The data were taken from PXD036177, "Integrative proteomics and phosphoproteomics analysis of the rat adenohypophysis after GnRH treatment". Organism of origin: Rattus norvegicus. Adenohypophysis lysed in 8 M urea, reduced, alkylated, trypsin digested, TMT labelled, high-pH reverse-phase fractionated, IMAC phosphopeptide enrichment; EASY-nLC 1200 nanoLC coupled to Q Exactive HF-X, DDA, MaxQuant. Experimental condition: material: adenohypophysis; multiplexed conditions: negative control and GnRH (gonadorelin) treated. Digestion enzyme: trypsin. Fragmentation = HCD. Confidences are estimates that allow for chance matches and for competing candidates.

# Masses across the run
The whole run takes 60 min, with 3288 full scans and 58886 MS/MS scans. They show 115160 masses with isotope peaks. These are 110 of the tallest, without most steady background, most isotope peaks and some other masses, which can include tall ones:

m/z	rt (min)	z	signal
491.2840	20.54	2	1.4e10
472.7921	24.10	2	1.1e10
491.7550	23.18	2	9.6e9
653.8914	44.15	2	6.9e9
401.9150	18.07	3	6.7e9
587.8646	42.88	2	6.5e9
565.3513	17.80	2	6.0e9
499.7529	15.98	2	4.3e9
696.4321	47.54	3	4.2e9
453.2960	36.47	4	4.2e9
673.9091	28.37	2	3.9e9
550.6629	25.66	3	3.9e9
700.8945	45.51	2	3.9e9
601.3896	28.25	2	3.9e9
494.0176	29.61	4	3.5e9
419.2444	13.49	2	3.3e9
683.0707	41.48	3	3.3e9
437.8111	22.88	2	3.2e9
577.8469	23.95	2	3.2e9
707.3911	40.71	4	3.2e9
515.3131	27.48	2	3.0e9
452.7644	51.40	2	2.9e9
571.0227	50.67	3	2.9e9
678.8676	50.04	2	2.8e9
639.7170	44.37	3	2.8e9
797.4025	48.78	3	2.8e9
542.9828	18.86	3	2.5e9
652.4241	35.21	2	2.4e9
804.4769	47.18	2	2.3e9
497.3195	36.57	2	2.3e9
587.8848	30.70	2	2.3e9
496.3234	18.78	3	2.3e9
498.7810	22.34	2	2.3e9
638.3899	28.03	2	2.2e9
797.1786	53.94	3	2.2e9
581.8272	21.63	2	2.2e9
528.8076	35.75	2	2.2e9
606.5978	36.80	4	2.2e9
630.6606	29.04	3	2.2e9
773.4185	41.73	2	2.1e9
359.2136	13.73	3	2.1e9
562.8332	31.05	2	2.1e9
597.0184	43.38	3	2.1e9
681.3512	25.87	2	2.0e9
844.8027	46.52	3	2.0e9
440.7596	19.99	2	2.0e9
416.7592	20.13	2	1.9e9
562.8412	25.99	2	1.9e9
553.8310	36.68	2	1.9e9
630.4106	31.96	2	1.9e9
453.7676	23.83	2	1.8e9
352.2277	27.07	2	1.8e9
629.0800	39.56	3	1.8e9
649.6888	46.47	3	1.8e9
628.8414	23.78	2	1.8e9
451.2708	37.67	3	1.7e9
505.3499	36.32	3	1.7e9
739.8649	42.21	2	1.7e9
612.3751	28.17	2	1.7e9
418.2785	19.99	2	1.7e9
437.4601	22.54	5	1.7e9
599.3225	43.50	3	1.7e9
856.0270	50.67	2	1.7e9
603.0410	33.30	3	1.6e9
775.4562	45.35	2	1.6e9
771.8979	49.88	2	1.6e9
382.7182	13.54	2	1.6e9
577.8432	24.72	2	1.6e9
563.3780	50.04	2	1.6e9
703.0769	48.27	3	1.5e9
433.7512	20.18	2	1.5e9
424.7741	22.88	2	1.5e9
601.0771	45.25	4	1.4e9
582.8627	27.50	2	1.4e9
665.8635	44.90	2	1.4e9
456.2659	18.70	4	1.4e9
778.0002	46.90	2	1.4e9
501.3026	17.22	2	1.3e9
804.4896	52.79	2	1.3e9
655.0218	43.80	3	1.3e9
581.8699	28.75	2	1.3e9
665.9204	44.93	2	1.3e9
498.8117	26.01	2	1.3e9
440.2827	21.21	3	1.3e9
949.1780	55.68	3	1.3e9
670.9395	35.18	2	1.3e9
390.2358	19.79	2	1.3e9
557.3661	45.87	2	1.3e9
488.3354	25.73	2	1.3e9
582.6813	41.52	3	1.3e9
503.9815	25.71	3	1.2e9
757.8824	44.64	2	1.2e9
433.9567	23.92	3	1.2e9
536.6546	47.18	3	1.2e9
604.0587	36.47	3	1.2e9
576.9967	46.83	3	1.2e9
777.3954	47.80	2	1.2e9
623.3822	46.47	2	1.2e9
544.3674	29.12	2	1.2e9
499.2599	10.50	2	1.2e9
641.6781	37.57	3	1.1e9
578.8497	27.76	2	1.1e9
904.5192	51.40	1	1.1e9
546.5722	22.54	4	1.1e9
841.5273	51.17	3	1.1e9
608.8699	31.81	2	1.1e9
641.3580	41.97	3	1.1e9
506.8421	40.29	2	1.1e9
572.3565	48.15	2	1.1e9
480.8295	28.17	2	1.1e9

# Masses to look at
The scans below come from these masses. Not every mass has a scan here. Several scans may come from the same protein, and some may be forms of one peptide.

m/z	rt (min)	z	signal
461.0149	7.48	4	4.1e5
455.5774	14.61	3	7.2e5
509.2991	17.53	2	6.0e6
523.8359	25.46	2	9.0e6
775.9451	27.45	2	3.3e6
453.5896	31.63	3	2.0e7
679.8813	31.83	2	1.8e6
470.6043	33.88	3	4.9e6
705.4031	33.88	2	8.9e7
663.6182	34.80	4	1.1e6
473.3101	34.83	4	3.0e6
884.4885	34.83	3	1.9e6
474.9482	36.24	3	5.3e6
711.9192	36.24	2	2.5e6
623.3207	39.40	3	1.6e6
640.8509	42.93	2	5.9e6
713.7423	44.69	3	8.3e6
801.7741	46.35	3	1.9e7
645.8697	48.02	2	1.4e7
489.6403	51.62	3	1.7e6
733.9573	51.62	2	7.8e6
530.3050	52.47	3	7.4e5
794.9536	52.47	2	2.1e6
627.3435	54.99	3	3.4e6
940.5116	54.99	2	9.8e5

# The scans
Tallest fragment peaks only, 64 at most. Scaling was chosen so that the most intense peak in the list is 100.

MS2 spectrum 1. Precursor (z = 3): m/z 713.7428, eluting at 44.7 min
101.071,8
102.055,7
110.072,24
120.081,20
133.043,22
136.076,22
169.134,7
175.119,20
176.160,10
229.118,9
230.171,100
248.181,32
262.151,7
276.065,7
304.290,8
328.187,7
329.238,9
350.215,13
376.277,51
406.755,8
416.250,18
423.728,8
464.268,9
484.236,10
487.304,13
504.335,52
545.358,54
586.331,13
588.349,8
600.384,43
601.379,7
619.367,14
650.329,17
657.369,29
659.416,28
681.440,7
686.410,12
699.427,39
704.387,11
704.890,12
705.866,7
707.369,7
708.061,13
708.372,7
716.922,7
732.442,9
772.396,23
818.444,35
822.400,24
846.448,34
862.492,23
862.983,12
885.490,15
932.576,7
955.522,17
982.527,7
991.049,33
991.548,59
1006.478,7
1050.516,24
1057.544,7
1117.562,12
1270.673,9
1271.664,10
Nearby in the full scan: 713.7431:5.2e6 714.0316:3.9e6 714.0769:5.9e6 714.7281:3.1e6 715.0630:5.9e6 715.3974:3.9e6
Ranked matches:
1. (tmt)-WYQDLDK(tmt)IDQK(tmt), very strong, 99%
Marked peaks: 230.171 whole tag, 545.358 y(5)(2+), 504.335 y(2), 376.277 y(1), 818.444 b(9)(2+), 659.416 y(7)(2+), 822.400 b(4), 1050.516 b(6), 862.492 y(10)(2+), 136.076 imm Y, 416.250 b(1), 619.367 y(3), 708.061 precursor-17(3+), 487.304 y(2)-17, 704.890 b(7)(2+) isotope, 704.387 b(7)(2+), 732.442 y(4), 101.071 imm Q, 707.369 b(3), 716.922 y(8)(2+)

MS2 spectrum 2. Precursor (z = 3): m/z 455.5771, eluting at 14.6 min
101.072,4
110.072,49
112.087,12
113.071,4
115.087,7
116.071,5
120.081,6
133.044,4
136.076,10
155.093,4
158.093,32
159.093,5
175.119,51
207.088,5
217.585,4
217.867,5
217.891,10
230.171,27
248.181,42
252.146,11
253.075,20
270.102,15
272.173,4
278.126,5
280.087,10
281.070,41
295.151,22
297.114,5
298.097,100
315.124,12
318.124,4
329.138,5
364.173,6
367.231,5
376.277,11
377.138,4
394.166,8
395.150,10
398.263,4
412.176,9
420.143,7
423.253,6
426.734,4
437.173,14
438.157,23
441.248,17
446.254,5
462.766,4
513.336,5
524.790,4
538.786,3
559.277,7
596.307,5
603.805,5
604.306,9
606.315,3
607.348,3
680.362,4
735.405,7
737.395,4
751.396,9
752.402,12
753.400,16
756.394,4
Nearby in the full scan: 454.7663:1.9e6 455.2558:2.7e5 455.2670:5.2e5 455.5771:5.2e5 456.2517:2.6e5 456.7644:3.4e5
Ranked matches: no peptide assigned

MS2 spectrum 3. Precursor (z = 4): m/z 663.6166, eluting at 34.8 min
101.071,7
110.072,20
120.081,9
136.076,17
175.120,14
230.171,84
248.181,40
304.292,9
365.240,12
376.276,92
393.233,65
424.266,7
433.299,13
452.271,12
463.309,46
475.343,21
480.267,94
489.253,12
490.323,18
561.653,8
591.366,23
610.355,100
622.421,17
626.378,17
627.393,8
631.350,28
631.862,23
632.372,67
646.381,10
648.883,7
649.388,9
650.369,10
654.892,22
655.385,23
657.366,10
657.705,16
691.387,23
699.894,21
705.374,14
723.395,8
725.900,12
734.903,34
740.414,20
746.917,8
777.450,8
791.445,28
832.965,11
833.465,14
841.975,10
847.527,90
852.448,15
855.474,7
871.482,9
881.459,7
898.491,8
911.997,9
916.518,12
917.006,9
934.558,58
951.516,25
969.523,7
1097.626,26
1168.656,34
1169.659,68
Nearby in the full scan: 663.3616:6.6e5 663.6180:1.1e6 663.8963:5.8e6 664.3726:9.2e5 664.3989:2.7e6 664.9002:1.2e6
Ranked matches:
1. (tmt)-LQRPLTPGSSDSLTASANYSK(tmt), strong, 90%
Marked peaks: 376.276 y(1), 230.171 whole tag, 463.309 y(2), 734.903 b(12)(2+), 791.445 b(13)(2+), 951.516 y(7)-18, 691.387 b(11)(2+), 740.414 y(4), 136.076 imm Y, 626.378 y(3), 833.465 b(14)-18(2+) isotope, 725.900 b(12)-18(2+), 832.965 b(14)-18(2+), 841.975 b(14)(2+), 911.997 b(16)-18(2+), 898.491 y(6), 723.395 y(4)-17, 969.523 y(7), 101.071 imm Q, 881.459 y(6)-17
Likely co-fragmented peptide: (tmt)-YSPQFVK(tmt) [z=2] - 475.343 y(2), 480.267 b(2), 705.374 b(4), 847.527 y(5), 852.448 b(5), 934.558 y(6)

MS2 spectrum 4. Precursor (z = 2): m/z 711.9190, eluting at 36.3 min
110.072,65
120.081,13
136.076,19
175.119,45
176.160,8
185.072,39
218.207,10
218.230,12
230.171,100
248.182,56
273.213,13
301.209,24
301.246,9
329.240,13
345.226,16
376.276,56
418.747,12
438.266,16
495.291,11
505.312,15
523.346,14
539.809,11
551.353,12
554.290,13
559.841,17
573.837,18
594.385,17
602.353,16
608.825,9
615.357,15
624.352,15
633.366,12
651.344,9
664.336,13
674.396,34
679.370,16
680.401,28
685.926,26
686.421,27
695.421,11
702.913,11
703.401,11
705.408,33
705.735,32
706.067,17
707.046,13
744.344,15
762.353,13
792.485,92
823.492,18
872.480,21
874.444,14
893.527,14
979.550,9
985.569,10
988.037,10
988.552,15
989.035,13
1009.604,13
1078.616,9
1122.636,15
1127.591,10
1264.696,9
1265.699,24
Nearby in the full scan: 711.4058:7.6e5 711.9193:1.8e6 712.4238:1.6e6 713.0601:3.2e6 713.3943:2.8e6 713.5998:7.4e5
Ranked matches:
1. (tmt)-AHLGEVLEAVR, very strong, 99%
Marked peaks: 230.171 whole tag, 110.072 imm H, 175.119 y(1), 686.421 y(6), 301.209 b(1), 872.480 y(8), 438.266 b(2), 345.226 y(3), 1122.636 y(10), 273.213 a(1), 551.353 b(3), 418.747 b(6)(2+), 539.809 b(8)(2+), 703.401 precursor-17(2+), 702.913 precursor-18(2+), 985.569 y(9), 1078.616 b(8)

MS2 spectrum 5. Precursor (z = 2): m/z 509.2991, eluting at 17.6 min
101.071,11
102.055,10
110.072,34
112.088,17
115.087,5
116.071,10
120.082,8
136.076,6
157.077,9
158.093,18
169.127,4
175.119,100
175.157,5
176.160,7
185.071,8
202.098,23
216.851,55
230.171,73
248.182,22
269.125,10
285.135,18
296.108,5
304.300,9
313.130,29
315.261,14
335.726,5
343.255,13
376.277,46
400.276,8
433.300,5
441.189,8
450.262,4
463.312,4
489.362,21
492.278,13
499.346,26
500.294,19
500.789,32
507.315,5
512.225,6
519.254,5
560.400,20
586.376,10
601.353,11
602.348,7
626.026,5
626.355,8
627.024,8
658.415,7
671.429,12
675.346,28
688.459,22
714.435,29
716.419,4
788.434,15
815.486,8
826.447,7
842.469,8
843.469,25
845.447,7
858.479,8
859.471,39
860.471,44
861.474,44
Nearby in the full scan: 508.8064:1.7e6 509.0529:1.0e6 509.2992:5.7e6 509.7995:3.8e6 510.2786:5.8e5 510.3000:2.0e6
Ranked matches:
1. (tmt)-LGVSQER, very strong, 98%
Marked peaks: 175.119 y(1), 230.171 whole tag, 500.789 precursor-17(2+), 714.435 b(5), 675.346 y(6), 499.346 b(3), 500.294 precursor-18(2+), 158.093 y(1)-17, 112.088 imm R-17, 315.261 a(1), 343.255 b(1), 101.071 imm Q, 102.055 imm E, 586.376 b(4), 400.276 b(2), 826.447 b(6)-17, 519.254 y(4)

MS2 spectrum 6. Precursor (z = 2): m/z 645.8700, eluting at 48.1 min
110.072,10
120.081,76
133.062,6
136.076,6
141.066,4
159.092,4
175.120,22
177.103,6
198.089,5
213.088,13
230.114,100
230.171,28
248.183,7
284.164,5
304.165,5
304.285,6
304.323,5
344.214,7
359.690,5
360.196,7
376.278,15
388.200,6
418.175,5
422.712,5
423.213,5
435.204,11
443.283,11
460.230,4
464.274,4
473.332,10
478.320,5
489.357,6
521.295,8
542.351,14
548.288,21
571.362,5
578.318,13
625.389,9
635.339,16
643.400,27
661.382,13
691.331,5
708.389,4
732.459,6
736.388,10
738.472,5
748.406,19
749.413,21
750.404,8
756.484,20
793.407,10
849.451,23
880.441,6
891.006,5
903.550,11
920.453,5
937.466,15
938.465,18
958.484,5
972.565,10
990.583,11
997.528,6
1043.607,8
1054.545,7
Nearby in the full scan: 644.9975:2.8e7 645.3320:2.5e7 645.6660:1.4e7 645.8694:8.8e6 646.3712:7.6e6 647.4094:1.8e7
Ranked matches:
1. (tmt)-NVVTIFSAPN, very strong, 99%
Marked peaks: 230.114 y(2), 120.081 imm F, 230.171 whole tag, 643.400 b(4), 756.484 b(5), 542.351 b(3), 213.088 y(2)-17, 903.550 b(6), 990.583 b(7), 443.283 b(2), 972.565 b(7)-18, 625.389 b(4)-18, 1043.607 b(8)-18, 344.214 b(1), 133.062 y(1), 738.472 b(5)-18

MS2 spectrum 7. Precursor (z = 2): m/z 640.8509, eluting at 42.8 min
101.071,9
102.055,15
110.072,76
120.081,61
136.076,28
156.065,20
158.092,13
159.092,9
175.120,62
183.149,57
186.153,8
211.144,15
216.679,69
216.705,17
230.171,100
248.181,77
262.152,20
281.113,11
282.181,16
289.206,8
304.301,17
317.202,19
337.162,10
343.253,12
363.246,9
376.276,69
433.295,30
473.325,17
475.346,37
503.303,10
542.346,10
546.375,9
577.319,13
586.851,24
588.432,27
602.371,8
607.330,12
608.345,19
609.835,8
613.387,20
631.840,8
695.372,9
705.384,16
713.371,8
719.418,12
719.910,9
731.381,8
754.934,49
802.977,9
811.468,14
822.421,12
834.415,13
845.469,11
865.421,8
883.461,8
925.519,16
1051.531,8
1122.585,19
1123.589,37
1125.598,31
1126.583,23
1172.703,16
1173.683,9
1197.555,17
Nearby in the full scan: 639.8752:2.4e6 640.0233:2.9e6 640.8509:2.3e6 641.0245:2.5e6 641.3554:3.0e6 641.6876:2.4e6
Ranked matches:
1. (tmt)-SVSVWGFGGR, very strong, 99%
Marked peaks: 230.171 whole tag, 175.120 y(1), 120.081 imm F, 317.202 b(1), 158.092 y(1)-17, 845.469 b(6), 503.303 b(3), 159.092 imm W, 602.371 b(4), 631.840 precursor-18(2+), 289.206 a(1), 865.421 y(8)
Likely co-fragmented peptide: (tmt)-SPYQEFTDHLVK(tmt) [z=3] - 376.276 y(1), 475.346 y(2), 577.319 b(3), 588.432 y(3), 834.415 b(5), 1197.555 b(8)

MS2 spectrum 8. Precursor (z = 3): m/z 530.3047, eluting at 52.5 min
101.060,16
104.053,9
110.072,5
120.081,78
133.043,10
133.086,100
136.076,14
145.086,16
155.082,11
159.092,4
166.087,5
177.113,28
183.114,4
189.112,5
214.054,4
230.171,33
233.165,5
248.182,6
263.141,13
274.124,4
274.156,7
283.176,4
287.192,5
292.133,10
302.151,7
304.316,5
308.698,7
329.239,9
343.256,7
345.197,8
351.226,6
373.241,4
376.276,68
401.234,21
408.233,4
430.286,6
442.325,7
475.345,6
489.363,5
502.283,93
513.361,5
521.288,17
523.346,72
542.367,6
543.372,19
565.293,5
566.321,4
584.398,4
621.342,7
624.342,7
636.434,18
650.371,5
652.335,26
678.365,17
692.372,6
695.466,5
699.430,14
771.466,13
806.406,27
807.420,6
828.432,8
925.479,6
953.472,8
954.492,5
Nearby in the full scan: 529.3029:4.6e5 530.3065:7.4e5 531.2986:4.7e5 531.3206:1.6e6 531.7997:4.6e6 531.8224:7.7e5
Ranked matches:
1. (tmt)-GFSMPGFLFK(tmt), very strong, 99%
Marked peaks: 120.081 imm F, 523.346 y(2), 376.276 y(1), 230.171 whole tag, 806.406 b(6), 652.335 b(4), 636.434 y(3), 521.288 b(3), 104.053 imm M, 953.472 b(7), 624.342 a(4), 302.151 internal PGF, 925.479 a(7), 287.192 b(1)

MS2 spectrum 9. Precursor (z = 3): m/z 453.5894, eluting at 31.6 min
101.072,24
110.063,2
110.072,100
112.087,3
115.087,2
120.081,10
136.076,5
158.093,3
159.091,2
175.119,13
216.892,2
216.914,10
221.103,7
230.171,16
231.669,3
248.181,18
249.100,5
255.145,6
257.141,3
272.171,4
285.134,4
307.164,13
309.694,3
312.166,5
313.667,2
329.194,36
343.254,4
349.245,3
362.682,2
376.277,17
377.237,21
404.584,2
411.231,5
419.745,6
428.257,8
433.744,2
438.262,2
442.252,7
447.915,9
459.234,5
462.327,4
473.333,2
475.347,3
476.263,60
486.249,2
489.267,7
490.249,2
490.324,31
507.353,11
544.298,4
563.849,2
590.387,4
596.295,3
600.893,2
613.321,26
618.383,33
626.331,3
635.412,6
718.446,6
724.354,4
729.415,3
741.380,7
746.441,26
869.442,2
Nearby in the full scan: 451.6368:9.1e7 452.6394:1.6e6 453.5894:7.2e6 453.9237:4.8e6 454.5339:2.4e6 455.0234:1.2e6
Ranked matches:
1. (tmt)-FLQQHFGPR, very strong, 99%
Marked peaks: 110.072 imm H, 476.263 y(4), 329.194 y(3), 618.383 b(3), 490.324 b(2), 746.441 b(4), 613.321 y(5), 101.072 imm Q, 377.237 b(1), 230.171 whole tag, 175.119 y(1), 307.164 y(5)(2+), 120.081 imm F, 447.915 precursor-17(3+), 442.252 b(5)(2+), 741.380 y(6), 718.446 a(4), 255.145 y(2)-17, 459.234 y(4)-17, 312.166 y(3)-17, 590.387 a(3), 285.134 internal HF, 544.298 b(7)(2+), 462.327 a(2), 272.171 y(2), 724.354 y(6)-17, 158.093 y(1)-17, 729.415 b(4)-17, 257.141 internal HF-28, 112.087 imm R-17, 596.295 y(5)-17, 349.245 a(1), 869.442 y(7), 433.744 b(5)-17(2+), 362.682 y(6)-17(2+)

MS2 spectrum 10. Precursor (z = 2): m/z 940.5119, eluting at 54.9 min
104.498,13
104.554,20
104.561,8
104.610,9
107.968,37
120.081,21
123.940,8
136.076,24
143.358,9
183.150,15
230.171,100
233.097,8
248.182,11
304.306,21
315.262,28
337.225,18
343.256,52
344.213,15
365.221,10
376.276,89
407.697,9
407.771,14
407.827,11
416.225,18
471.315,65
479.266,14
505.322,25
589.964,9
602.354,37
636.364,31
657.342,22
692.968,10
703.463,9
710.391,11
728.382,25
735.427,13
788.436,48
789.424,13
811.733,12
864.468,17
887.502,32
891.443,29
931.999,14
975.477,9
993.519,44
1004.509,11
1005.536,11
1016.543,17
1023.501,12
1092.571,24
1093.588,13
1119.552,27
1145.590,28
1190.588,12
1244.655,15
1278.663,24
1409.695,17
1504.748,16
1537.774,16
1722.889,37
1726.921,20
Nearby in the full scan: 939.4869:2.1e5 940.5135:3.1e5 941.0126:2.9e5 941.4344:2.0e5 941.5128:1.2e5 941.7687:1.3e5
Ranked matches:
1. (tmt)-LQMWVEEVMEK(tmt), very strong, 99%
Marked peaks: 230.171 whole tag, 376.276 y(1), 471.315 b(2), 343.256 b(1), 788.436 b(4), 993.519 y(6), 602.354 b(3), 887.502 b(5), 636.364 y(3), 315.262 a(1), 1145.590 b(7), 505.322 y(2), 1278.663 y(8), 1092.571 y(7), 1016.543 b(6), 864.468 y(5), 1409.695 y(9), 1504.748 b(10), 1537.774 y(10), 1244.655 b(8), 931.999 precursor-17(2+), 735.427 y(4)

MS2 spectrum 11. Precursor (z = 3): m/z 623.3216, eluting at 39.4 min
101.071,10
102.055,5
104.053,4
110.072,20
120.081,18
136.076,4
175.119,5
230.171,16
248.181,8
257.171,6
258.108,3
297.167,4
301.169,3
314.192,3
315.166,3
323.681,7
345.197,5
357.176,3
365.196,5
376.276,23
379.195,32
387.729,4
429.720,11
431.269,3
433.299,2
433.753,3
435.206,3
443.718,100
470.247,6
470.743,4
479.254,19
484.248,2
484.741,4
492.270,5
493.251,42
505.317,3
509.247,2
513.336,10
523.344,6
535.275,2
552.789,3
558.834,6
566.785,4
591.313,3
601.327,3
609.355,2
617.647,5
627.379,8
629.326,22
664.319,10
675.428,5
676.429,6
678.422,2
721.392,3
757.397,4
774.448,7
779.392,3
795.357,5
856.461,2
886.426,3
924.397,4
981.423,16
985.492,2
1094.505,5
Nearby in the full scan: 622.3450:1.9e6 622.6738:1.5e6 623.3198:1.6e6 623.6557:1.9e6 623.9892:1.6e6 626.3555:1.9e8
Ranked matches:
1. (tmt)-SSMEMEGIFNHK(tmt), very strong, 99%
Marked peaks: 376.276 y(1), 110.072 imm H, 120.081 imm F, 230.171 whole tag, 981.423 b(7), 513.336 y(2), 664.319 b(4), 627.379 y(3), 774.448 y(4), 257.171 y(2)(2+), 102.055 imm E, 795.357 b(5), 1094.505 b(8), 617.647 precursor-17(3+), 387.729 y(4)(2+), 104.053 imm M, 924.397 b(6), 314.192 y(3)(2+), 535.275 b(3)

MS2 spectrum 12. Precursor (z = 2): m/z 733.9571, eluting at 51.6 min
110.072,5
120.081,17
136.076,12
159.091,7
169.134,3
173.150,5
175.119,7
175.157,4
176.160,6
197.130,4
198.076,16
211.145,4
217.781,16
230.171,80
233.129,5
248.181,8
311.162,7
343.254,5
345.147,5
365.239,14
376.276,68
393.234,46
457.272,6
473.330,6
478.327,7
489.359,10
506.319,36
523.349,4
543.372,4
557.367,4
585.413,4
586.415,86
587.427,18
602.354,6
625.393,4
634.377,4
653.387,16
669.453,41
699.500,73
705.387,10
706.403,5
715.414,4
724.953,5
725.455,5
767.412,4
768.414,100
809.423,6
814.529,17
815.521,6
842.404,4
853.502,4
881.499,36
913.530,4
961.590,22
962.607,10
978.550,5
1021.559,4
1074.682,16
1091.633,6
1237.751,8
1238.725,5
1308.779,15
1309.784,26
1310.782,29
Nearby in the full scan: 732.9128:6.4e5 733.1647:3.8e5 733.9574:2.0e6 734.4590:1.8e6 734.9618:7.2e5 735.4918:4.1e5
Ranked matches:
1. (tmt)-YLFDLPLK(tmt), very strong, 99%
Marked peaks: 768.414 b(4), 586.415 y(3), 230.171 whole tag, 699.500 y(4), 376.276 y(1), 393.234 b(1), 506.319 b(2), 881.499 b(5), 961.590 y(6), 120.081 imm F, 814.529 y(5), 1074.682 y(7), 653.387 b(3), 365.239 a(1), 136.076 imm Y, 489.359 y(2), 478.327 a(2), 1091.633 b(7), 725.455 precursor-18(2+) isotope, 978.550 b(6), 724.953 precursor-18(2+), 211.145 internal LP, 853.502 a(5), 625.393 a(3)

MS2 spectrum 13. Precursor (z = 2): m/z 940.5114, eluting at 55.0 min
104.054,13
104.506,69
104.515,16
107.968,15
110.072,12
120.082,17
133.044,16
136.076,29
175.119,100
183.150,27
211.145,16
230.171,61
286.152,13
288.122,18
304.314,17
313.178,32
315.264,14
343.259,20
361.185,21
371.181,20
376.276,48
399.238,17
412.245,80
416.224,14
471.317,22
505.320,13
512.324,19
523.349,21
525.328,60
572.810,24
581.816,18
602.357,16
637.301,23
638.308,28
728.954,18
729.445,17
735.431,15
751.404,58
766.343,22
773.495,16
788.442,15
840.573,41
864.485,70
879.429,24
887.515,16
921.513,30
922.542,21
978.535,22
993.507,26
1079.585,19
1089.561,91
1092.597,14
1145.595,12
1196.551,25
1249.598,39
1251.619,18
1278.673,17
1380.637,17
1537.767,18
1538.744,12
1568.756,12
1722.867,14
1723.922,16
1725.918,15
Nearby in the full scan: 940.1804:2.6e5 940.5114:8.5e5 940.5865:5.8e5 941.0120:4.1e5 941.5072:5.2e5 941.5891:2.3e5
Same precursor as scan 10 and at about the same time. Recurring here: scan 10's b(7), y(1), y(2), y(4), y(5), y(6), y(8) and y(10).
Ranked matches:
1. (tmt)-LQMWVEEVMEK(tmt), very strong, 99%
Marked peaks: 864.485 y(5), 230.171 whole tag, 376.276 y(1), 993.507 y(6), 471.317 b(2), 343.259 b(1), 1537.767 y(10), 1278.673 y(8), 602.357 b(3), 887.515 b(5), 735.431 y(4), 788.442 b(4), 315.264 a(1), 1092.597 y(7), 104.054 imm M, 505.320 y(2), 1145.595 b(7)
Likely co-fragmented peptide: (tmt)-FC(cam)TLLGGTTADAMC(cam)PILEFEADR [z=3] - 175.119 y(1), 361.185 y(3), 637.301 y(5), 751.404 b(4), 766.343 y(6), 879.429 y(7), 921.513 b(6), 978.535 b(7), 1079.585 b(8), 1089.561 y(9), 1249.598 y(10), 1380.637 y(11)

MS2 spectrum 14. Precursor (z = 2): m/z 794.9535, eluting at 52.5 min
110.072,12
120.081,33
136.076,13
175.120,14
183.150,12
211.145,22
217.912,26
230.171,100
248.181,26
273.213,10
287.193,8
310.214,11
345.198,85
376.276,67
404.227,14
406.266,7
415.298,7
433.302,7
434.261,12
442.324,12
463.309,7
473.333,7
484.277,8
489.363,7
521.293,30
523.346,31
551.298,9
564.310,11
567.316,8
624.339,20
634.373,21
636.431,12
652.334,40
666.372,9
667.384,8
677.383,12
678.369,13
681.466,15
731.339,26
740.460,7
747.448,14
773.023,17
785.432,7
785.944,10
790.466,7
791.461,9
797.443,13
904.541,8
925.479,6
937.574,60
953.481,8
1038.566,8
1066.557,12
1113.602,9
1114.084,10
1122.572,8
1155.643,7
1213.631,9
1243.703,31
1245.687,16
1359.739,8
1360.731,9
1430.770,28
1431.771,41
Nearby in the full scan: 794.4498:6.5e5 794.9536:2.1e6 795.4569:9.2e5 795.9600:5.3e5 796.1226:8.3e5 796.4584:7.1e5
Same neutral mass as scan 8, in a different charge state and at about the same time. Recurring here: scan 8's b(1), b(3), b(4), b(7), y(1), y(2) and y(3).
Ranked matches:
1. (tmt)-GFSMPGFLFK(tmt), very strong, 99%
Marked peaks: 230.171 whole tag, 376.276 y(1), 937.574 y(6), 652.334 b(4), 120.081 imm F, 523.346 y(2), 521.293 b(3), 624.339 a(4), 434.261 b(2), 636.431 y(3), 1066.557 b(8), 785.944 precursor-18(2+), 1213.631 b(9), 1038.566 a(8), 287.193 b(1), 953.481 b(7), 406.266 a(2), 1155.643 y(8), 925.479 a(7)

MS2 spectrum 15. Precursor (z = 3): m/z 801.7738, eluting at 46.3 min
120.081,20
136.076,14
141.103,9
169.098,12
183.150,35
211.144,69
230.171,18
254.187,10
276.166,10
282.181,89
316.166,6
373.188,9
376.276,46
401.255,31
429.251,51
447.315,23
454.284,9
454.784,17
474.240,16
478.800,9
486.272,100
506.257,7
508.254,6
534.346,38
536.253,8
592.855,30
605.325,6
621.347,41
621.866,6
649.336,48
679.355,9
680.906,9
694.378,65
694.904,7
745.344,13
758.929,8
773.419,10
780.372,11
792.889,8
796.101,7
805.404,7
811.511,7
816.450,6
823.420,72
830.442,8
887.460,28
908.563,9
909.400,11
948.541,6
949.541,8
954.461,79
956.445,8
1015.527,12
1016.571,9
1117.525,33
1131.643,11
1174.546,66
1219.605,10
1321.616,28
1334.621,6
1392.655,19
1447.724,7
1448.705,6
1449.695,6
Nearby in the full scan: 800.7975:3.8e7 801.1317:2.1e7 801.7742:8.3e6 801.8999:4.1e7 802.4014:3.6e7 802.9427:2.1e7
Ranked matches:
1. (tmt)-RPVGGFLLDGFQGGPAVTETR, strong, 90%
Marked peaks: 592.855 b(9)(2+), 887.460 y(9), 120.081 imm F, 230.171 whole tag, 1015.527 y(10), 276.166 y(2), 1219.605 y(12), 773.419 y(7), 478.800 b(7)(2+), 949.541 b(17)(2+), 758.929 b(12)(2+), 830.442 y(8), 1447.724 y(14), 506.257 y(4), 796.101 precursor-17(3+), 694.904 b(11)(2+), 1334.621 y(13), 508.254 y(10)(2+), 605.325 y(5)

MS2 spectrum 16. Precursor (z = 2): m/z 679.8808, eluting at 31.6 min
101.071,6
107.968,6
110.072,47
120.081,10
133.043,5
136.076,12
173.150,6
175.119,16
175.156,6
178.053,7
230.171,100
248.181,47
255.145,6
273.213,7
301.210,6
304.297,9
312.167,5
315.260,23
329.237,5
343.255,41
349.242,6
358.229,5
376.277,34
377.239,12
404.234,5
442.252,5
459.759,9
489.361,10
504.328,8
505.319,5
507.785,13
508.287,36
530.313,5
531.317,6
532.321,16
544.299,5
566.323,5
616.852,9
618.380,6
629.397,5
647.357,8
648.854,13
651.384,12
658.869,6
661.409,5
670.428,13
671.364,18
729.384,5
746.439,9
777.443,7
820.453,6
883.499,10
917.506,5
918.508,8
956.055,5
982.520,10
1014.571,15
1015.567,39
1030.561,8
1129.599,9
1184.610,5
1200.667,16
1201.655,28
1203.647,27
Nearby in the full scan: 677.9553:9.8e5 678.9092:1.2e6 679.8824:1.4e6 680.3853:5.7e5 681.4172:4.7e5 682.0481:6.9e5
Same neutral mass as scan 9, at another charge and at about the same time. Recurring here: that scan's b(1), b(3), b(4), b(5)(2+), b(7)(2+) and y(1).
Ranked matches:
1. (tmt)-FLQQHFGPR, strong, 85%
Marked peaks: 230.171 whole tag, 110.072 imm H, 671.364 precursor-17(2+), 175.119 y(1), 377.239 b(1), 982.520 y(8), 883.499 b(5), 120.081 imm F, 746.439 b(4), 1030.561 b(6), 255.145 y(2)-17, 349.242 a(1), 101.071 imm Q, 618.380 b(3), 442.252 b(5)(2+), 544.299 b(7)(2+), 312.167 y(3)-17

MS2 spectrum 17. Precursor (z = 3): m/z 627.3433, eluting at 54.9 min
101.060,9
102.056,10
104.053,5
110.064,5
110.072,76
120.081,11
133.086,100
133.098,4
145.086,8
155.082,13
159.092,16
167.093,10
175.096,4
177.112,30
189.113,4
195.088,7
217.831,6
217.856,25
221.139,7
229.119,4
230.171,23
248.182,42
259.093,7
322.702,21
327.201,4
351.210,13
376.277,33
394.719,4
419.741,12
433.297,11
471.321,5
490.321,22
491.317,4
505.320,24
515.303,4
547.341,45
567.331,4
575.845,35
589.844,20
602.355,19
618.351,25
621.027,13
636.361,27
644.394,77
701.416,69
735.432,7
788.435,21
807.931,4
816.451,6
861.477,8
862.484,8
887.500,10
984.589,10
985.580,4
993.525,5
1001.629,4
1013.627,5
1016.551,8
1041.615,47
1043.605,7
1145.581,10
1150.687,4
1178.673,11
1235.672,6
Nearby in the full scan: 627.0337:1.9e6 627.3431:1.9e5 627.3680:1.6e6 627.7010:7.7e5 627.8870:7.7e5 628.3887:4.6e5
The same neutral mass as scan 13, in a different charge state and at about the same time. Shared peaks include scan 13's b(3), b(4), b(5), b(7), y(1), y(2), y(4) and y(6).
Ranked matches:
1. (tmt)-LQMWVEEVMEK(tmt), very strong, 99%
Marked peaks: 376.277 y(1), 636.361 y(3), 618.351 y(3)-18, 505.320 y(2), 230.171 whole tag, 788.435 b(4), 602.355 b(3), 159.092 imm W, 1145.581 b(7), 102.056 imm E, 887.500 b(5), 1016.551 b(6), 735.432 y(4), 104.053 imm M, 471.321 b(2), 993.525 y(6)

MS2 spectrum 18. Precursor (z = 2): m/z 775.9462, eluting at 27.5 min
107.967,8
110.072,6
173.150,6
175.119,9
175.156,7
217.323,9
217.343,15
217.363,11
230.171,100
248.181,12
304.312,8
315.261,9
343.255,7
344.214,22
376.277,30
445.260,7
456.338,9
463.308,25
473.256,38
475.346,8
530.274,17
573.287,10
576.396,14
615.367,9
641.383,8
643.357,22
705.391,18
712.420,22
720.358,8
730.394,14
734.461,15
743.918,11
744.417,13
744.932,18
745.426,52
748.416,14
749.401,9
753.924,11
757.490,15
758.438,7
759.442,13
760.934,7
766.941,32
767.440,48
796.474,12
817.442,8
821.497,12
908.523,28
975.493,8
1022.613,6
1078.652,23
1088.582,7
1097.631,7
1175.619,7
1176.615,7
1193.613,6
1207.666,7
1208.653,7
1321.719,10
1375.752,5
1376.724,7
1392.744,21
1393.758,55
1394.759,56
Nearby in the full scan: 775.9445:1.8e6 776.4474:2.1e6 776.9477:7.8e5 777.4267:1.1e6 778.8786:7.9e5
Ranked matches:
1. (tmt)-NEGLSSGTLSK(tmt), very strong, 99%
Marked peaks: 230.171 whole tag, 767.440 precursor-17(2+), 473.256 b(2), 766.941 precursor-18(2+), 376.277 y(1), 908.523 y(7), 463.308 y(2), 643.357 b(4), 344.214 b(1), 530.274 b(3), 734.461 y(5), 576.396 y(3), 730.394 b(5), 821.497 y(6), 615.367 a(4), 975.493 b(8), 1176.615 b(10) isotope, 445.260 a(2), 1175.619 b(10), 1088.582 b(9), 1207.666 y(10)

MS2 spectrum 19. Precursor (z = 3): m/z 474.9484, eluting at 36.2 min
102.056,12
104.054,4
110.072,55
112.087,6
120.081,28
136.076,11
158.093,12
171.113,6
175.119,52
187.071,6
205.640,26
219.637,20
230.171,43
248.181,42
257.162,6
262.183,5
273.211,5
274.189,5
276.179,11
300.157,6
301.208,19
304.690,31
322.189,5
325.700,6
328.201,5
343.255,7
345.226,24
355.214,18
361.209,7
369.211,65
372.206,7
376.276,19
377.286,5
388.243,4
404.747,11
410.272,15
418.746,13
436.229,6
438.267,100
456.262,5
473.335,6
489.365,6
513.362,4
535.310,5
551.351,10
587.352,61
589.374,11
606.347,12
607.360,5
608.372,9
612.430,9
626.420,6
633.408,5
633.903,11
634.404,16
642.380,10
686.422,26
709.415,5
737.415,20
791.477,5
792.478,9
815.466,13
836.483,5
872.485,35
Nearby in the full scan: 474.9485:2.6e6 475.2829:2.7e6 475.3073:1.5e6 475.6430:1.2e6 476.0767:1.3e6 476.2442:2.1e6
Same neutral mass as scan 4, in a different charge state and at about the same time. The peaks in common include scan 4's b(1), b(2), b(3), b(6)(2+), y(1), y(3), y(6) and y(8).
Ranked matches:
1. (tmt)-AHLGEVLEAVR, very strong, 99%
Marked peaks: 438.267 b(2), 369.211 b(5)(2+), 587.352 y(5), 110.072 imm H, 175.119 y(1), 230.171 whole tag, 872.485 y(8), 304.690 b(4)(2+), 686.422 y(6), 345.226 y(3), 219.637 b(2)(2+), 737.415 b(5), 301.208 b(1), 410.272 a(2), 418.746 b(6)(2+), 815.466 y(7), 158.093 y(1)-17, 102.056 imm E, 276.179 b(3)(2+), 551.351 b(3), 608.372 b(4), 187.071 internal GE, 112.087 imm R-17, 171.113 internal LG, 257.162 y(2)-17, 300.157 internal LGE, 328.201 y(3)-17, 273.211 a(1), 456.262 y(4)-18, 836.483 b(6), 274.189 y(2)

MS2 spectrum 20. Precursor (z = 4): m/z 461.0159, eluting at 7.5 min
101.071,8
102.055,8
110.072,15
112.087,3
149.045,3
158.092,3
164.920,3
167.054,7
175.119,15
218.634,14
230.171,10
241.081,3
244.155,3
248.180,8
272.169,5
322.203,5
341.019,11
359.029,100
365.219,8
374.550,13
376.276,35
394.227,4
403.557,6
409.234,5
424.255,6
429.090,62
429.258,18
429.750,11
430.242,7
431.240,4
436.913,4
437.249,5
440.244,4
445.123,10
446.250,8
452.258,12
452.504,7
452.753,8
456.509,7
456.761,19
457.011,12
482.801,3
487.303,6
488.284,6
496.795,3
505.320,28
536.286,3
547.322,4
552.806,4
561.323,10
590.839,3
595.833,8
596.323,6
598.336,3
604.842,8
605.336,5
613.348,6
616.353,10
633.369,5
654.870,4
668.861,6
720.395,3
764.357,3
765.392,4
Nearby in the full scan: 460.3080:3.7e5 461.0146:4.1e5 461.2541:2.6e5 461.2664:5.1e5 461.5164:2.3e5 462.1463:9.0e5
Ranked matches:
1. (tmt)-RPRPQQESQEK(tmt), very weak, 35%
Marked peaks: 376.276 y(1), 505.320 y(2), 456.761 precursor-17(4+), 374.550 b(7)(3+), 457.011 precursor-17(4+) isotope, 230.171 whole tag, 616.353 y(3)-17, 561.323 b(7)(2+), 604.842 b(8)(2+), 102.055 imm E, 595.833 b(8)-18(2+), 101.071 imm Q, 446.250 b(9)(3+), 456.509 precursor-18(4+), 487.303 y(2)-18, 403.557 b(8)(3+), 424.255 b(5)-17(2+), 488.284 y(2)-17, 668.861 b(9)(2+), 596.323 b(8)-17(2+), 633.369 y(3), 552.806 b(7)-17(2+), 720.395 y(4), 112.087 imm R-17, 244.155 y(2)-18(2+), 496.795 b(6)(2+)

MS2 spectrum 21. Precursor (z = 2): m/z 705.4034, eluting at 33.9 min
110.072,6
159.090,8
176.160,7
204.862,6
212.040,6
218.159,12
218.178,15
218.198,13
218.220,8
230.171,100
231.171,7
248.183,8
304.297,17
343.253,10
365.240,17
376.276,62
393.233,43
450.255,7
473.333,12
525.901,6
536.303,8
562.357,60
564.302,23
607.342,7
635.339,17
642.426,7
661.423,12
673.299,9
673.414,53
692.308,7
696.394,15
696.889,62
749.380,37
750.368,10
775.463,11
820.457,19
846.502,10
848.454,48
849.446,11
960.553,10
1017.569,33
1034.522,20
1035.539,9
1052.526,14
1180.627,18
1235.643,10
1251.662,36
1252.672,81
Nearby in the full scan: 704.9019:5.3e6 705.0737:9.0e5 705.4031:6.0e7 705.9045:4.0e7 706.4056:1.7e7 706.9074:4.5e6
Ranked matches:
1. (tmt)-YGNANVWK(tmt), very strong, 99%
Marked peaks: 230.171 whole tag, 696.889 precursor-17(2+), 376.276 y(1), 562.357 y(2), 848.454 b(6), 393.233 b(1), 749.380 b(5), 1017.569 y(7), 564.302 b(3), 1034.522 b(7), 820.457 a(6), 635.339 b(4), 365.240 a(1), 696.394 precursor-18(2+), 661.423 y(3), 775.463 y(4), 846.502 y(5), 960.553 y(6), 536.303 a(3), 159.090 imm W, 450.255 b(2), 607.342 a(4), 231.171 whole tag isotope

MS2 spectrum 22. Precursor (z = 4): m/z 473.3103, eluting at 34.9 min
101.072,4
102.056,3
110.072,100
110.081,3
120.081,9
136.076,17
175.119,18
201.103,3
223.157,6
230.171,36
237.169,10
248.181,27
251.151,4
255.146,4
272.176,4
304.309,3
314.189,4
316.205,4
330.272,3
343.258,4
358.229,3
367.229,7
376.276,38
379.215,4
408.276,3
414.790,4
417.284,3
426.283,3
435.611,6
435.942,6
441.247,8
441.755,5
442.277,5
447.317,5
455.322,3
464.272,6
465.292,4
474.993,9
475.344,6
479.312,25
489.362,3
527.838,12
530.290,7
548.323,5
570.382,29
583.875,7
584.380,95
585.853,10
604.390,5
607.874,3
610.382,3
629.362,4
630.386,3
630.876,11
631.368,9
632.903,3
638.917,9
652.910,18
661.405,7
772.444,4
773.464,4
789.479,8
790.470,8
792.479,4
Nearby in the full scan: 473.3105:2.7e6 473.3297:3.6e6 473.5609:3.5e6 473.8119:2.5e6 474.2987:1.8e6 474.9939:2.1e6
Ranked matches:
1. (tmt)-GALK(tmt)EPIHIPK(tmt), very strong, 98%
Marked peaks: 110.072 imm H, 584.380 b(7)(2+), 376.276 y(1), 230.171 whole tag, 479.312 b(5)(2+), 652.910 b(8)(2+), 527.838 b(6)(2+), 237.169 y(2)(2+), 435.942 b(8)(3+) isotope, 435.611 b(8)(3+), 223.157 internal IH-28, 251.151 internal IH, 414.790 b(4)(2+), 358.229 b(2), 102.056 imm E, 455.322 y(2)-18

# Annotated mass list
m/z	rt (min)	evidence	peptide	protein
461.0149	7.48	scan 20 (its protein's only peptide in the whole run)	(tmt)-RPRPQQESQEK(tmt) (only a guess)	Recql5, if the peptide is right (rests on one peptide)
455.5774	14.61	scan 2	unlabelled	-
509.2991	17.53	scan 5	(tmt)-LGVSQER	Lrch2
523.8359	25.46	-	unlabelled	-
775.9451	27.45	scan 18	(tmt)-NEGLSSGTLSK(tmt)	Trio
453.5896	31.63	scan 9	(tmt)-FLQQHFGPR	Pcyox1l
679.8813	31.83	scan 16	(tmt)-FLQQHFGPR	Pcyox1l
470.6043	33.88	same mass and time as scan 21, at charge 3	(tmt)-YGNANVWK(tmt)	Ppp2ca (or a close relative)
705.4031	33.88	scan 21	(tmt)-YGNANVWK(tmt)	Ppp2ca (or a close relative)
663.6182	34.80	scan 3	(tmt)-LQRPLTPGSSDSLTASANYSK(tmt)	Trio
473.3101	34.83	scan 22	(tmt)-GALK(tmt)EPIHIPK(tmt)	Trio
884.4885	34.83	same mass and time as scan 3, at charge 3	(tmt)-LQRPLTPGSSDSLTASANYSK(tmt)	Trio
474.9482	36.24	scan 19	(tmt)-AHLGEVLEAVR	Trio
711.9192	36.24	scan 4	(tmt)-AHLGEVLEAVR	Trio
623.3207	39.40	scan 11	(tmt)-SSMEMEGIFNHK(tmt)	Trio
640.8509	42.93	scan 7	(tmt)-SVSVWGFGGR	Qtrt2
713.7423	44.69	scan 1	(tmt)-WYQDLDK(tmt)IDQK(tmt)	Pcyox1l
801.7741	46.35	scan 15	(tmt)-RPVGGFLLDGFQGGPAVTETR	Qtrt2
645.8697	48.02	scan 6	(tmt)-NVVTIFSAPN	Ppp2ca (or a close relative)
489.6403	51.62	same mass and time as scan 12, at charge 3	(tmt)-YLFDLPLK(tmt)	Lrch2
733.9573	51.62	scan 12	(tmt)-YLFDLPLK(tmt)	Lrch2
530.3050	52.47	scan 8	(tmt)-GFSMPGFLFK(tmt)	Trio
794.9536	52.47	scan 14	(tmt)-GFSMPGFLFK(tmt)	Trio
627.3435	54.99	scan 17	(tmt)-LQMWVEEVMEK(tmt)	Pcyox1l
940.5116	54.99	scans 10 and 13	(tmt)-LQMWVEEVMEK(tmt)	Pcyox1l

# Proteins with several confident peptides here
- Scans 1, 9, 10, 13, 16 and 17: 3 peptides of Pcyox1l protein (Pcyox1l, B5DEI0). These scans cover residues 44-52, 144-154 and 474-484 of its 494 residues.
- Scans 3, 4, 8, 11, 14, 18, 19 and 22: 6 peptides of Triple functional domain protein (Trio, F1M0Z1). These scans cover residues 512-532, 1599-1609, 1723-1734, 1836-1846, 2207-2216 and 2895-2905 of its 3100 residues.
- Scans 5 and 12: 2 peptides of Leucine rich repeats and calponin homology domain containing 2 (Lrch2, A0ABK0LZI9). These scans cover residues 183-190 and 755-761 of its 798 residues.
- Scans 6 and 21: 2 peptides of Serine/threonine-protein phosphatase 2A catalytic subunit alpha isoform (Ppp2ca, P63331). These scans cover residues 137-144 and 255-264 of its 309 residues. Each could also come from a close relative.
- Scans 7 and 15: 2 peptides of Queuine tRNA-ribosyltransferase accessory subunit 2 (Qtrt2, A0A1W2Q6P4). These scans cover residues 113-122 and 213-233 of its 429 residues.